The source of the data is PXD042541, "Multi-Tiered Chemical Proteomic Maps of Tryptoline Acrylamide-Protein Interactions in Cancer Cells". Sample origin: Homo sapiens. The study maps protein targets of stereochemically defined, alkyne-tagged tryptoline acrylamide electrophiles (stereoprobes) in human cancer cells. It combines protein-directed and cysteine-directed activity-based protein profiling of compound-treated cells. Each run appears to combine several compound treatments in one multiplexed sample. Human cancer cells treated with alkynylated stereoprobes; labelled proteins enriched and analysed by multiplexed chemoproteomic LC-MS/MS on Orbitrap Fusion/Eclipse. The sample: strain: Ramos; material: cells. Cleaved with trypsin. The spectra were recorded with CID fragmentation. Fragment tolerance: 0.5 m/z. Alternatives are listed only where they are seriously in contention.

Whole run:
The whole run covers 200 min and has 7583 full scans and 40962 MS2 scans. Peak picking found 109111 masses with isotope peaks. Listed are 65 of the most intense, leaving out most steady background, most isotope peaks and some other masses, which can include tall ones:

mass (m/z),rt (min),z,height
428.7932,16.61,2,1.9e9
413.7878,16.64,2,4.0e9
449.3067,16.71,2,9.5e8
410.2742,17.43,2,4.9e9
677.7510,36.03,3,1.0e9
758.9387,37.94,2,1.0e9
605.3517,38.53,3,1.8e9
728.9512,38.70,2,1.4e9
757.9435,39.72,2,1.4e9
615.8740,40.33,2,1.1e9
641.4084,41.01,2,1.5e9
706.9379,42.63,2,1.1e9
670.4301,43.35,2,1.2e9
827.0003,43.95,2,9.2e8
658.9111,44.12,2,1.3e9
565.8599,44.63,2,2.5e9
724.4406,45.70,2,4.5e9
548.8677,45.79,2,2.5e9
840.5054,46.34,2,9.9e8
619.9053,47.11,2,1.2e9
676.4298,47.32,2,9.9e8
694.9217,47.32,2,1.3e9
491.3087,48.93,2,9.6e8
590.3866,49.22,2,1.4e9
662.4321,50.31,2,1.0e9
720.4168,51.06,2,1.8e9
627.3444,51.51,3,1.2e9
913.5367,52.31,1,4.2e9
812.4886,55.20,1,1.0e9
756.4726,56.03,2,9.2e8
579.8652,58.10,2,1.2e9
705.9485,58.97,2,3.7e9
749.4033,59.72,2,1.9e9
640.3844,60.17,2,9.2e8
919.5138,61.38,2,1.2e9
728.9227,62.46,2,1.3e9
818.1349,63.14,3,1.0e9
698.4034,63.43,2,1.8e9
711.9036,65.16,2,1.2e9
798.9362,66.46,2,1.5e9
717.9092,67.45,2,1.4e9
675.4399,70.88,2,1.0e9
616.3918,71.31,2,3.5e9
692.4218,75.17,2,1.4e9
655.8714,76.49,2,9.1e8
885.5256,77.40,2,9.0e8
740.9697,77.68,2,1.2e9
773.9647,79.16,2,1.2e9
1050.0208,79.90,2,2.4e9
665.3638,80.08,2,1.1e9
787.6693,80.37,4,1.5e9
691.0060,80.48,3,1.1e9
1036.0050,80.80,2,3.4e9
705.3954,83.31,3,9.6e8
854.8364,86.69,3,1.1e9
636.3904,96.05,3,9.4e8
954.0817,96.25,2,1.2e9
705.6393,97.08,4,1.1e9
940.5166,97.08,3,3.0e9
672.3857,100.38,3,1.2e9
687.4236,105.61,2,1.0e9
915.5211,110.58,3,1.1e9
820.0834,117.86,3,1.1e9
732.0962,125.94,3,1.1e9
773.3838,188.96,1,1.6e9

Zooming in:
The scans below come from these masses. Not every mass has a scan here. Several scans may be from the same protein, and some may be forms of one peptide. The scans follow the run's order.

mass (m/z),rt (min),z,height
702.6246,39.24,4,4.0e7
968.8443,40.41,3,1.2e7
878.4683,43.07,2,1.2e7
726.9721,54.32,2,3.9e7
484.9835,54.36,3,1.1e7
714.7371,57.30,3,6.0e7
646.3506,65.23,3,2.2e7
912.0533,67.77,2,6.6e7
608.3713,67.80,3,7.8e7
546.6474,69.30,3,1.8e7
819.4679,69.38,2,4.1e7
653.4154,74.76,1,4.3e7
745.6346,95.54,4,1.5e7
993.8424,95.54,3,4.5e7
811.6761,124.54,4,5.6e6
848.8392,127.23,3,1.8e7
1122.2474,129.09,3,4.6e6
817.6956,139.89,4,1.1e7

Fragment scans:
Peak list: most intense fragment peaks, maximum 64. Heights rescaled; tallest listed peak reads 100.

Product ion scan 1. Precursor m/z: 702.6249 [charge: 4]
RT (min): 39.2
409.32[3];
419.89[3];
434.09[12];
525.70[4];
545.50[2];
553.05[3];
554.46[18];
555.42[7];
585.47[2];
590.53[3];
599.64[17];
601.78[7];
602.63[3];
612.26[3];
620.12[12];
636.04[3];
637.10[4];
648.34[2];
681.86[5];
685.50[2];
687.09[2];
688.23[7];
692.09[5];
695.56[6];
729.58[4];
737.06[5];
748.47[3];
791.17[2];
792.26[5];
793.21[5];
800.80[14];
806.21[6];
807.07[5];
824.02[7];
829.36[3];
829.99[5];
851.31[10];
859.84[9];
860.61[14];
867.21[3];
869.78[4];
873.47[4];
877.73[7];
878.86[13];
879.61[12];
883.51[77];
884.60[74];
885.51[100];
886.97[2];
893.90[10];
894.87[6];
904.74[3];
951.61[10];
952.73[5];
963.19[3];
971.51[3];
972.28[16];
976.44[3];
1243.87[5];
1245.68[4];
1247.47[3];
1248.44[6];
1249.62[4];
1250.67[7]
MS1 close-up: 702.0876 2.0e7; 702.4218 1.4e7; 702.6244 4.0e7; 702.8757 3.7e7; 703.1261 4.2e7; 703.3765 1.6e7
Marked peaks:
- y3, 409.32
- y8, 951.61
- y9^2+, 554.46
- y16^2+, 971.51
- b5^2+, 599.64
- b9^2+, 851.31
- b10^3+, 620.12
- b15^3+, 800.80
- b16^2+, 1243.87
- b1 or b2^2+, 434.09
- y8 isotope, 952.73
Candidates:
  [TMTpro]-EK[TMTpro]PSFPYQDRPSTQESFR 0.99

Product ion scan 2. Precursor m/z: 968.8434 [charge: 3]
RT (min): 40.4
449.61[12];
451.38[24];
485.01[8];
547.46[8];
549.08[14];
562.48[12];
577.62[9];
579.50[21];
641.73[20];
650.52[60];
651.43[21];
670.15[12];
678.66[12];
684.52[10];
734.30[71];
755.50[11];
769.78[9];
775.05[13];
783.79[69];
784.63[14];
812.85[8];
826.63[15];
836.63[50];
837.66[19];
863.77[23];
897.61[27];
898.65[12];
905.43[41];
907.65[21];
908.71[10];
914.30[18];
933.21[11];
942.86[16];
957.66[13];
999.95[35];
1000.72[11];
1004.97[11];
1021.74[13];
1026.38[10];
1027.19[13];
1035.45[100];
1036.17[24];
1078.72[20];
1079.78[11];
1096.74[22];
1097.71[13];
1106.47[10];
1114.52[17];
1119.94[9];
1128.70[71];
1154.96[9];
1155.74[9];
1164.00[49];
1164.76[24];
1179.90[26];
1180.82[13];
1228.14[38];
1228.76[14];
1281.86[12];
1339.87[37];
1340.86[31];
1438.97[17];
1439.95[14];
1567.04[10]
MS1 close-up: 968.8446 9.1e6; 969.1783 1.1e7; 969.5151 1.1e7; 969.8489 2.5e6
Marked peaks:
- y1, 451.38
- y2, 579.50
- y3, 650.52
- y4, 836.63
- y5, 907.65
- y6, 1021.74
- y7, 1078.72
- y9, 1339.87
- y10, 1438.97
- y11, 1567.04
- y12^2+, 812.85
- y14^2+, 905.43
- b2, 547.46
- b3, 684.52
- b4, 755.50
- b5, 826.63
- b6, 897.61
- b6^2+, 449.61
- b7^2+, 485.01
- b8, 1096.74
- b8^2+, 549.08
- b9^2+, 577.62
- b10, 1281.86
- b10^2+, 641.73
- b11^2+, 670.15
- b12^2+, 734.30
- b14^2+, 863.77
- b15^2+, 914.30
- b16^2+, 942.86
- b17^2+, 999.95
- b18^2+, 1035.45
- b20^2+, 1164.00
- y2-NH3, 562.48
- b13^2+ or y11^2+, 783.79
- y20^2+ or y8, 1179.90
- y3 isotope, 651.43
- y4 isotope, 837.66
- b6 isotope, 898.65
- y5 isotope, 908.71
- y7 isotope, 1079.78
- b8 isotope, 1097.71
- y9 isotope, 1340.86
- y10 isotope, 1439.95
Candidates:
  [TMTpro]-IEHAAAAQGQGQVC[Carbamidomethyl]TGNAWAQK[TMTpro] 0.99

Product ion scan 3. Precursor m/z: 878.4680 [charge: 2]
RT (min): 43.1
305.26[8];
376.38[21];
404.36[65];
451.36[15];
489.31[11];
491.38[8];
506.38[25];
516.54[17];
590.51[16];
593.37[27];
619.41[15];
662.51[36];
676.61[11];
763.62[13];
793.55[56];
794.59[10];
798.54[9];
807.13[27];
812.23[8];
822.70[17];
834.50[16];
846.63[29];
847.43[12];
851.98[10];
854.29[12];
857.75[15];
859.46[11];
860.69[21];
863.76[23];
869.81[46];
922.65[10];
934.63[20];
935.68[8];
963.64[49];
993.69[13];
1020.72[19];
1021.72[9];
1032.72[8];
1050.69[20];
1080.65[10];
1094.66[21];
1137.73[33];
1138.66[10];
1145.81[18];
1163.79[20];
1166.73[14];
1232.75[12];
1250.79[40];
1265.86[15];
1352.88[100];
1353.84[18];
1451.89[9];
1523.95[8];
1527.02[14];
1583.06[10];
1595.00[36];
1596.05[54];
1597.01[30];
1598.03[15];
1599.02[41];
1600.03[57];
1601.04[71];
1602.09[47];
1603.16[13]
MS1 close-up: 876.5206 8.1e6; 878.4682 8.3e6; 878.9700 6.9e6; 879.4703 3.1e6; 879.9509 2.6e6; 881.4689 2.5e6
Marked peaks:
- y4, 506.38
- y5, 593.37
- y7, 793.55
- y8, 922.65
- y9, 993.69
- y10, 1080.65
- y11, 1137.73
- y12, 1265.86
- y13, 1352.88
- b1, 404.36
- b2, 491.38
- b3, 619.41
- b4, 676.61
- b5, 763.62
- b6, 834.50
- b7, 963.64
- b8, 1050.69
- b9, 1163.79
- b10, 1250.79
- y2-NH3, 305.26
- b8-H2O, 1032.72
- b9-H2O, 1145.81
- b10-H2O, 1232.75
- a1, 376.38
- parent-H2O^2+, 869.81
- y7 isotope, 794.59
- y11 isotope, 1138.66
- y13 isotope, 1353.84
Candidates:
  [TMTpro]-VSQGSAESLSPSFR 0.99

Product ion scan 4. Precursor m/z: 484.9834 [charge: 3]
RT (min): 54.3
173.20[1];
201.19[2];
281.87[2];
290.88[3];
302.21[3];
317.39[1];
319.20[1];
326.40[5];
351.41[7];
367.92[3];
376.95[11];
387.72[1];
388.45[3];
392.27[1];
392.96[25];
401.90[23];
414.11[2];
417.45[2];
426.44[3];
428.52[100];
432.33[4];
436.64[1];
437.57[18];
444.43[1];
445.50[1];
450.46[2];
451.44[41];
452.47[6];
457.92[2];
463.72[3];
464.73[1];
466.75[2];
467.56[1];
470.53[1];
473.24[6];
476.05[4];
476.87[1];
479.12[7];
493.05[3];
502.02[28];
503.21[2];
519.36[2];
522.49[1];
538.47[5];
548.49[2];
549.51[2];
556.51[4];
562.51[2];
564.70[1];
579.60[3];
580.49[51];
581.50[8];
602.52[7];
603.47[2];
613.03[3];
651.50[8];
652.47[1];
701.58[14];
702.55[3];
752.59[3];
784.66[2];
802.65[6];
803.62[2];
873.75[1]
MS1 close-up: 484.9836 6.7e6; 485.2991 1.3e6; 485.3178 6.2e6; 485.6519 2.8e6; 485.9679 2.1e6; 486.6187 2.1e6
Marked peaks:
- y1, 451.44
- y2, 580.49
- y2^2+, 290.88
- y3, 651.50
- y3^2+, 326.40
- y4, 752.59
- y4^2+, 376.95
- y5^2+, 426.44
- y6^2+, 476.05
- b3, 602.52
- b4, 701.58
- b4^2+, 351.41
- b5, 802.65
- b5^2+, 401.90
- b6^2+, 437.57
- b7^2+, 502.02
- y2-H2O, 562.51
- b5-H2O^2+, 392.96
- b6-H2O^2+, 428.52
- b7-H2O^2+, 493.05
- y1 isotope, 452.47
- y2 isotope, 581.50
- b3 isotope, 603.47
- y3 isotope, 652.47
- b4 isotope, 702.55
- b5 isotope, 803.62
Candidates:
  [TMTpro]-VVVVTAEK[TMTpro] 0.99

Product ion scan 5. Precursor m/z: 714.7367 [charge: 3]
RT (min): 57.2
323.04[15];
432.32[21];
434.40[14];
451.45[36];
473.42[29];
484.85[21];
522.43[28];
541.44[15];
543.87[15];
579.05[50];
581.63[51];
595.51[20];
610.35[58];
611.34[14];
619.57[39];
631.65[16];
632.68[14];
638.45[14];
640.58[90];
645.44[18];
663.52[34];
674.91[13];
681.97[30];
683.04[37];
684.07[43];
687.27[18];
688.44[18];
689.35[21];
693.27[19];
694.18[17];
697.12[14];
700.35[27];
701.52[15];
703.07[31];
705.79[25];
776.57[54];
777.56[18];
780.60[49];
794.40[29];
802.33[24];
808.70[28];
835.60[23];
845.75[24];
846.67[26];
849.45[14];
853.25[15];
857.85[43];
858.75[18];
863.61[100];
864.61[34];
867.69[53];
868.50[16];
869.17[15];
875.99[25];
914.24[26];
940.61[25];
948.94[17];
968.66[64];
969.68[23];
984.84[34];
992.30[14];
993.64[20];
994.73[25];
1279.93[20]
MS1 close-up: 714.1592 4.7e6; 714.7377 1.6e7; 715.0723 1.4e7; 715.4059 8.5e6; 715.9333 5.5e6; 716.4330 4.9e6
Marked peaks:
- y4, 473.42
- y5, 610.35
- y7, 780.60
- y8, 867.69
- y9, 968.66
- y9^2+, 484.85
- y10^2+, 541.44
- y12, 1279.93
- y12^2+, 640.58
- y13^2+, 684.07
- b3, 663.52
- b4, 776.57
- b5, 863.61
- b9^2+, 638.45
- b10^2+, 681.97
- b16^2+, 984.84
- y12-H2O^2+, 631.65
- b3-H2O, 645.44
- b8-H2O^2+, 579.05
- b1 or y8^2+, 434.40
- b13^2+ or a5, 835.60
- y5 isotope, 611.34
- b4 isotope, 777.56
- b5 isotope, 864.61
- y8 isotope, 868.50
- y9 isotope, 969.68
Candidates:
  [TMTpro]-EQTLSPTITSGLHNIAR 0.99

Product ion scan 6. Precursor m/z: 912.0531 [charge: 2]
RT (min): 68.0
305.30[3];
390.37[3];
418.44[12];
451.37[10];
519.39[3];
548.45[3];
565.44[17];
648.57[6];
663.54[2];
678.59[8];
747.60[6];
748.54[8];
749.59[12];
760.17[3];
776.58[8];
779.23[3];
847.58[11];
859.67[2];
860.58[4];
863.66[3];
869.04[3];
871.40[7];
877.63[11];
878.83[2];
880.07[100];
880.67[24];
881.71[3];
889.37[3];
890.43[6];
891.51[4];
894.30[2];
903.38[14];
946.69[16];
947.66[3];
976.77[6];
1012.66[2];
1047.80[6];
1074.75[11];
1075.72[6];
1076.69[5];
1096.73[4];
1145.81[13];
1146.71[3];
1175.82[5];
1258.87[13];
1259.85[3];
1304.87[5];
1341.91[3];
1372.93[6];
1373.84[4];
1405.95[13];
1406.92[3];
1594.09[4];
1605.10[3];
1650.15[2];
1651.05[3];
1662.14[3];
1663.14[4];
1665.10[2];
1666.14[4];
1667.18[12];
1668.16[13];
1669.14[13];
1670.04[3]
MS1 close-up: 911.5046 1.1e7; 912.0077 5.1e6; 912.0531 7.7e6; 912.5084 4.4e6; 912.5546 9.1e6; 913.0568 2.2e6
Marked peaks:
- y1, 451.37
- y2, 565.44
- y3, 678.59
- y4, 749.59
- y5, 877.63
- y6, 976.77
- y7, 1047.80
- y8, 1175.82
- y9, 1304.87
- y10, 1405.95
- b1, 418.44
- b2, 519.39
- b3, 648.57
- b4, 776.58
- b5, 847.58
- b6, 946.69
- b7, 1074.75
- b8, 1145.81
- b9, 1258.87
- b10, 1372.93
- y2-NH3, 548.45
- y5-H2O, 859.67
- y5-NH3, 860.58
- a1, 390.37
- a4, 748.54
- parent-H2O^2+, 903.38
- b6 isotope, 947.66
- b7 isotope, 1075.72
- b8 isotope, 1146.71
- b9 isotope, 1259.85
- b10 isotope, 1373.84
- y10 isotope, 1406.92
Candidates:
  [TMTpro]-LTEQAVQAINK[TMTpro] 0.99

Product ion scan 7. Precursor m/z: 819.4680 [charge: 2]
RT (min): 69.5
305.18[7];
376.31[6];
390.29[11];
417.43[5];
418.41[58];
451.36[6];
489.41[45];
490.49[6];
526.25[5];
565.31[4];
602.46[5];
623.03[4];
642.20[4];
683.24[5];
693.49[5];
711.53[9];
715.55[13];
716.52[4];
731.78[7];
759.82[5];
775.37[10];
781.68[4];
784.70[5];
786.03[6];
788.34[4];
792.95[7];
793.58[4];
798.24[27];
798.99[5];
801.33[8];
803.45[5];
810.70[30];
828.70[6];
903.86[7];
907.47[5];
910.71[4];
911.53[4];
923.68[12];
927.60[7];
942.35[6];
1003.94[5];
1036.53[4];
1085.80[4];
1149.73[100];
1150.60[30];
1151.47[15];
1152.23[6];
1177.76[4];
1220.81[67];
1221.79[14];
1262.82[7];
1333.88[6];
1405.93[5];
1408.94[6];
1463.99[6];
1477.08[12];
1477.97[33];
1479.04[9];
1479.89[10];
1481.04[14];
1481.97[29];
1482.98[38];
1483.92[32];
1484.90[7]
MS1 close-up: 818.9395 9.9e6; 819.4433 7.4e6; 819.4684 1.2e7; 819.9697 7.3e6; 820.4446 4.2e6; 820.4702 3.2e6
Marked peaks:
- y6, 711.53
- y8, 923.68
- y10, 1149.73
- y11, 1220.81
- b1, 418.41
- b2, 489.41
- b4, 715.55
- b5, 828.70
- b6, 927.60
- b8, 1085.80
- b11, 1463.99
- y6-H2O, 693.49
- y7-NH3, 793.58
- b6-NH3, 910.71
- b2 isotope, 490.49
- b4 isotope, 716.52
- y10 isotope, 1150.60
- y11 isotope, 1221.79
Candidates:
  [TMTpro]-LAPEIVSASQYR 0.99

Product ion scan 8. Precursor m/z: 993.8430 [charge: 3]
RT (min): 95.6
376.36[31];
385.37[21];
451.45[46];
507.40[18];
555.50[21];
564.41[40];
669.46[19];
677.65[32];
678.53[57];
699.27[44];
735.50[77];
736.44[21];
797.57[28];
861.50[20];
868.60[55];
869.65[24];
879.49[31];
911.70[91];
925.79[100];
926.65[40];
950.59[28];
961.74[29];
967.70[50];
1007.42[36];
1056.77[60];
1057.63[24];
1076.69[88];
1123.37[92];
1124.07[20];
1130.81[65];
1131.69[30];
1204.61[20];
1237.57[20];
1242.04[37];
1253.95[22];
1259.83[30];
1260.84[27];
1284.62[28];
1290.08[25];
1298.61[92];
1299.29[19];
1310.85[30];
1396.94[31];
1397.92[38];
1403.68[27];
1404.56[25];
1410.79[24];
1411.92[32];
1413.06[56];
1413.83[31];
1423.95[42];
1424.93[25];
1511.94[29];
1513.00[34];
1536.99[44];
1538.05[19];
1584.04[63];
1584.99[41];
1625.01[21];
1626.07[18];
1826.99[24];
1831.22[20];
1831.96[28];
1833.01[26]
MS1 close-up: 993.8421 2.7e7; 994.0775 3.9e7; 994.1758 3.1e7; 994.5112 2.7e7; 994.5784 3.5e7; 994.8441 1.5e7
Marked peaks:
- y3, 385.37
- y5, 555.50
- y6, 669.46
- y7, 797.57
- y8, 868.60
- y9, 967.70
- y10, 1130.81
- y11, 1259.83
- y12, 1396.94
- y12^2+, 699.27
- y13, 1511.94
- y14, 1625.01
- y18^3+, 677.65
- y21^2+, 1123.37
- y23^2+, 1237.57
- b1, 376.36
- b2, 507.40
- b4, 735.50
- b6, 879.49
- b7, 950.59
- b15^2+, 925.79
- b16^2+, 1007.42
- b17^2+, 1056.77
- b21^2+, 1242.04
- b22^2+, 1298.61
- b24^2+, 1403.68
- b9-H2O, 1076.69
- b15-H2O, 1831.96
- b4 isotope, 736.44
- y8 isotope, 869.65
- y10 isotope, 1131.69
- y11 isotope, 1260.84
- y14 isotope, 1626.07
- b15-H2O isotope, 1833.01
Candidates:
  [TMTpro]-AMIDSGASGNFIDHEYVAQNGIPLR 0.99

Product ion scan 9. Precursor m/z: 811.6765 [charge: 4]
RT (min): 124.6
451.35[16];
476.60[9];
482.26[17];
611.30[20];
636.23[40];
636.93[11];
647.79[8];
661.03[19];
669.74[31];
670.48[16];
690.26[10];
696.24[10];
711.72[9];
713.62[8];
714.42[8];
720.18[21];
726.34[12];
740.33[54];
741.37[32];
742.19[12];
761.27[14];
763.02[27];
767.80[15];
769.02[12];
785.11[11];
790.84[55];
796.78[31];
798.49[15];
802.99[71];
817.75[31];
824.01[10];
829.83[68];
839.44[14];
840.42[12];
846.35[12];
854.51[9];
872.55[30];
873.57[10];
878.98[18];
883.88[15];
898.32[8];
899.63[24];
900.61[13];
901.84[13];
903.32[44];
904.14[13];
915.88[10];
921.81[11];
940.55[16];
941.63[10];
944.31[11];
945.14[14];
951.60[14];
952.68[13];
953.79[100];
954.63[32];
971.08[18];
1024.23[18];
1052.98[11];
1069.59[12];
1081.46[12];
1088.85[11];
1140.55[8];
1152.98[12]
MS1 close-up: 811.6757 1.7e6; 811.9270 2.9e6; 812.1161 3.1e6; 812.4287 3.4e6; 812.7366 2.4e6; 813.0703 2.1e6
Marked peaks:
- y3, 482.26
- y4, 611.30
- y5, 740.33
- y6, 839.44
- y7, 940.55
- y8, 1069.59
- y9, 1140.55
- y11^2+, 669.74
- b5, 798.49
- b12^2+, 761.27
- b13^2+, 817.75
- b14^2+, 846.35
- b15^2+, 903.32
- b16^2+, 953.79
- b20^2+, 1152.98
- y5 isotope, 741.37
- y7 isotope, 941.63
Candidates:
  [TMTpro]-AIPLVLVSGNHDIGNTPTAETVEEFC[Carbamidomethyl]R 0.99

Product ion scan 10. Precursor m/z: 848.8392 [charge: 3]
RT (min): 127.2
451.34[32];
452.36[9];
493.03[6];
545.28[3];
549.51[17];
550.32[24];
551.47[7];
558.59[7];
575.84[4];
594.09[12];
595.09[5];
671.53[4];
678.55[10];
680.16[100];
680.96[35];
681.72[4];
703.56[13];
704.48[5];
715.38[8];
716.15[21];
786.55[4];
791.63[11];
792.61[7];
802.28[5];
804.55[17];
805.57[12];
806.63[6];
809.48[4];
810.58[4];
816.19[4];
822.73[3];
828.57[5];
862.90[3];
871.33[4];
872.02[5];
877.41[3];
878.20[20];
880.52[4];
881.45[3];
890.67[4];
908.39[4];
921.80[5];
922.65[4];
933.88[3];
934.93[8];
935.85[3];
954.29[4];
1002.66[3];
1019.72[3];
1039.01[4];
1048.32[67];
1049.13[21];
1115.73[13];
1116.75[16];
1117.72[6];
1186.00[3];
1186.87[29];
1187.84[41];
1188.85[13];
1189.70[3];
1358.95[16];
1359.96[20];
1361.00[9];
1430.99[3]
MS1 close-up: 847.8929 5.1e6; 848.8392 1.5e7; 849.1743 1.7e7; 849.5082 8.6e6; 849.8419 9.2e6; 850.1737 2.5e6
Marked peaks:
- y1, 451.34
- y3, 678.55
- y4, 791.63
- y5, 890.67
- y10, 1358.95
- y10^2+, 680.16
- y11^2+, 715.38
- y13^2+, 822.73
- y14^2+, 871.33
- y15^2+, 921.80
- b4, 703.56
- b5, 804.55
- b7, 1002.66
- b8, 1115.73
- b9, 1186.87
- b9^2+, 594.09
- b5-H2O, 786.55
- y1 isotope, 452.36
- b4 isotope, 704.48
- y4 isotope, 792.61
Candidates:
  [TMTpro]-DGLITPTIAPN[Deamidated]GAQVLQVK[TMTpro] 0.80
  [TMTpro]-DGLITPTIAPNGAQ[Deamidated]VLQVK[TMTpro] 0.15
The doubt is over which residue is modified.

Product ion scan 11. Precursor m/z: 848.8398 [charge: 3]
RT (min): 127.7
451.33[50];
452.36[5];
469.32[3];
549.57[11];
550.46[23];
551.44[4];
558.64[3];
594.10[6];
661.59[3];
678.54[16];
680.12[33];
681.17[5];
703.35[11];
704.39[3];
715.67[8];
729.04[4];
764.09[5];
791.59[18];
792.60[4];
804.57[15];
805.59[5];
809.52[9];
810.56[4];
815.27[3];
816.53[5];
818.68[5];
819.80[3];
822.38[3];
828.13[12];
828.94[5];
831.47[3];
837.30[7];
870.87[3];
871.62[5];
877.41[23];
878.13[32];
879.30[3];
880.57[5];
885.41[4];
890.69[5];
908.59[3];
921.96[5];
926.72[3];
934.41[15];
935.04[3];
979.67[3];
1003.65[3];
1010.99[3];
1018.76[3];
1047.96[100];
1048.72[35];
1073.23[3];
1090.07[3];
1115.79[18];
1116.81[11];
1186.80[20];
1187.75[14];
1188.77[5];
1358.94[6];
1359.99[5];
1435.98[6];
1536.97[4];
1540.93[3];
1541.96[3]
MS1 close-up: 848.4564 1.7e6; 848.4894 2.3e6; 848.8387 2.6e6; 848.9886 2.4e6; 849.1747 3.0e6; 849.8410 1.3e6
Marked peaks:
- y1, 451.33
- y2, 550.46
- y3, 678.54
- y4, 791.59
- y5, 890.69
- y6, 1018.76
- y10, 1358.94
- y10^2+, 680.12
- y11^2+, 715.67
- b5, 804.57
- b8, 1115.79
- b9, 1186.80
- b9^2+, 594.10
- b14^2+, 828.13
- b15^2+, 877.41
- b16^2+, 934.41
- b18^2+, 1047.96
- y3-NH3, 661.59
- y1 isotope, 452.36
- y2 isotope, 551.44
- y4 isotope, 792.60
- b5 isotope, 805.59
- b8 isotope, 1116.81
- b9 isotope, 1187.75
- y10 isotope, 1359.99
Candidates:
  [TMTpro]-DGLITPTIAPN[Deamidated]GAQVLQVK[TMTpro] 0.90

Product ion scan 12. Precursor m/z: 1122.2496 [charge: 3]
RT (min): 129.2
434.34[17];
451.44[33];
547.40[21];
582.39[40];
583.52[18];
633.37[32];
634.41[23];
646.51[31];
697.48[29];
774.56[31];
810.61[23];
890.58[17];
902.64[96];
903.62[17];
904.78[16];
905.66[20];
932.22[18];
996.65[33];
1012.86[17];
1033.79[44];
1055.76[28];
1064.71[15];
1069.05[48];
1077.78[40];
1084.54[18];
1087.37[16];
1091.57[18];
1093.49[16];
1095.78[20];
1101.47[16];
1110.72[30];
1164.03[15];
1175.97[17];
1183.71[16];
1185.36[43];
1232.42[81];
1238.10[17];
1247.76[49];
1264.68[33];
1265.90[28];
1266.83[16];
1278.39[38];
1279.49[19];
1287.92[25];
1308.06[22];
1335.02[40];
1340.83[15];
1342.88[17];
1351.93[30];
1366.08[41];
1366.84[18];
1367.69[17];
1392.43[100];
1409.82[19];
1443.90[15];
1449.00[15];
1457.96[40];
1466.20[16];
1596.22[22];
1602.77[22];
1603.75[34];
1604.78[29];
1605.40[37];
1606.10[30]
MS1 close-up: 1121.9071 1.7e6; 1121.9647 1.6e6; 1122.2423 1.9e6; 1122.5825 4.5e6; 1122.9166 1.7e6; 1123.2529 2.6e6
Marked peaks:
- y1, 451.44
- y2, 582.39
- y3, 697.48
- y4, 810.61
- y5, 996.65
- y6, 1110.72
- y7, 1247.76
- y13^2+, 932.22
- y18^2+, 1183.71
- y19^2+, 1232.42
- y22^2+, 1409.82
- y23^2+, 1466.20
- b1, 434.34
- b2, 547.40
- b3, 646.51
- b4, 774.56
- b5, 902.64
- b19^2+, 1185.36
- b20^2+, 1278.39
- b21^2+, 1335.02
- b22^2+, 1392.43
- b23^2+, 1457.96
- y8-H2O, 1342.88
- y9-H2O, 1443.90
- y16-H2O^2+, 1095.78
- b23-H2O^2+, 1449.00
- y2 isotope, 583.52
- b5 isotope, 903.62
Candidates:
  [TMTpro]-ELVQQPGTSEEALC[Carbamidomethyl]GTLHNWIDMK[TMTpro] 0.99

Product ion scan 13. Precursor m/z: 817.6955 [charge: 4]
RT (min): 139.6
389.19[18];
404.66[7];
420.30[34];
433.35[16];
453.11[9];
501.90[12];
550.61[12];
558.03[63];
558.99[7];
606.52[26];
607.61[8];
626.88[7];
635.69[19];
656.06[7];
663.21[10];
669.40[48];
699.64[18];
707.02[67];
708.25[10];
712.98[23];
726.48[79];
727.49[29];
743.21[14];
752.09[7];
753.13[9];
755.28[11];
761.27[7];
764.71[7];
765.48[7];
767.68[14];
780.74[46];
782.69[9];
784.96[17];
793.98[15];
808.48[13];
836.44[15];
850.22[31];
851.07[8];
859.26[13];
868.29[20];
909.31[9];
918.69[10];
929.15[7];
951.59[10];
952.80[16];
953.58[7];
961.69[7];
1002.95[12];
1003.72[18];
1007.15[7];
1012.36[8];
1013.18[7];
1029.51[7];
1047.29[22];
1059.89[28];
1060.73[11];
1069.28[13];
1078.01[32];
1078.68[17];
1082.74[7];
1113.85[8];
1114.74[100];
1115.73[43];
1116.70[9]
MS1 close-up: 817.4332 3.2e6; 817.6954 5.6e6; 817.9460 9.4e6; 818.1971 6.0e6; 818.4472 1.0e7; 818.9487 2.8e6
Marked peaks:
- b1, 433.35
- b4, 726.48
- b6, 951.59
- b7, 1114.74
- b7^2+, 558.03
- b15^2+, 961.69
- b15-H2O^2+, 952.80
- b4 isotope, 727.49
- b7 isotope, 1115.73
Candidates:
  [TMTpro]-QPPVPQYPPPQPPPPPPPPPPPPSYSTL 0.60

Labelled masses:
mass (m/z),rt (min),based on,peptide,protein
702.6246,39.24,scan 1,[TMTpro]-EK[TMTpro]PSFPYQDRPSTQESFR,PRAG1
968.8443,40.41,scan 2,[TMTpro]-IEHAAAAQGQGQVC[Carbamidomethyl]TGNAWAQK[TMTpro],PRAG1
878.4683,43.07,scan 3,[TMTpro]-VSQGSAESLSPSFR,PRAG1
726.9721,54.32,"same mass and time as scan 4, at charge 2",[TMTpro]-VVVVTAEK[TMTpro],CPPED1
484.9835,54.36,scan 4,[TMTpro]-VVVVTAEK[TMTpro],CPPED1
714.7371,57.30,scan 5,[TMTpro]-EQTLSPTITSGLHNIAR,SEC31A
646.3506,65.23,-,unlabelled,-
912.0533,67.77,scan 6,[TMTpro]-LTEQAVQAINK[TMTpro],CPPED1
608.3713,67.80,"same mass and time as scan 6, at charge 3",[TMTpro]-LTEQAVQAINK[TMTpro],CPPED1
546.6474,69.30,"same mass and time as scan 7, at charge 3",[TMTpro]-LAPEIVSASQYR,PRAG1
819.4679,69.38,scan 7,[TMTpro]-LAPEIVSASQYR,PRAG1
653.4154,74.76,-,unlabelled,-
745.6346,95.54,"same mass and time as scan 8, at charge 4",[TMTpro]-AMIDSGASGNFIDHEYVAQNGIPLR,PEG10
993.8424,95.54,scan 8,[TMTpro]-AMIDSGASGNFIDHEYVAQNGIPLR,PEG10
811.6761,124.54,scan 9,[TMTpro]-AIPLVLVSGNHDIGNTPTAETVEEFC[Carbamidomethyl]R,CPPED1
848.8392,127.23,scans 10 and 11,[TMTpro]-DGLITPTIAPN[Deamidated]GAQVLQVK[TMTpro],PEG10
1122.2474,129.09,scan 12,[TMTpro]-ELVQQPGTSEEALC[Carbamidomethyl]GTLHNWIDMK[TMTpro],PRAG1
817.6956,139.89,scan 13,[TMTpro]-QPPVPQYPPPQPPPPPPPPPPPPSYSTL (uncertain),"PEG10, if the peptide is right"

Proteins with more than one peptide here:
- Scans 1, 2, 3, 7 and 12: 5 peptides of Inactive tyrosine-protein kinase PRAG1 (PRAG1, Q86YV5). These scans cover residues 191-208, 433-454, 736-749, 1239-1250 and 1335-1358 of its 1406 residues.
- Scans 4, 6 and 9: 3 peptides of Serine/threonine-protein phosphatase CPPED1 (CPPED1, Q9BRF8). These scans cover residues 67-77, 118-144 and 280-287 of its 314 residues.
- Scans 8, 10 and 11: 2 peptides of Retrotransposon-derived protein PEG10 (PEG10, Q86TG7). These scans cover residues 367-391 and 568-586 of its 708 residues. Scan 13 may belong here too.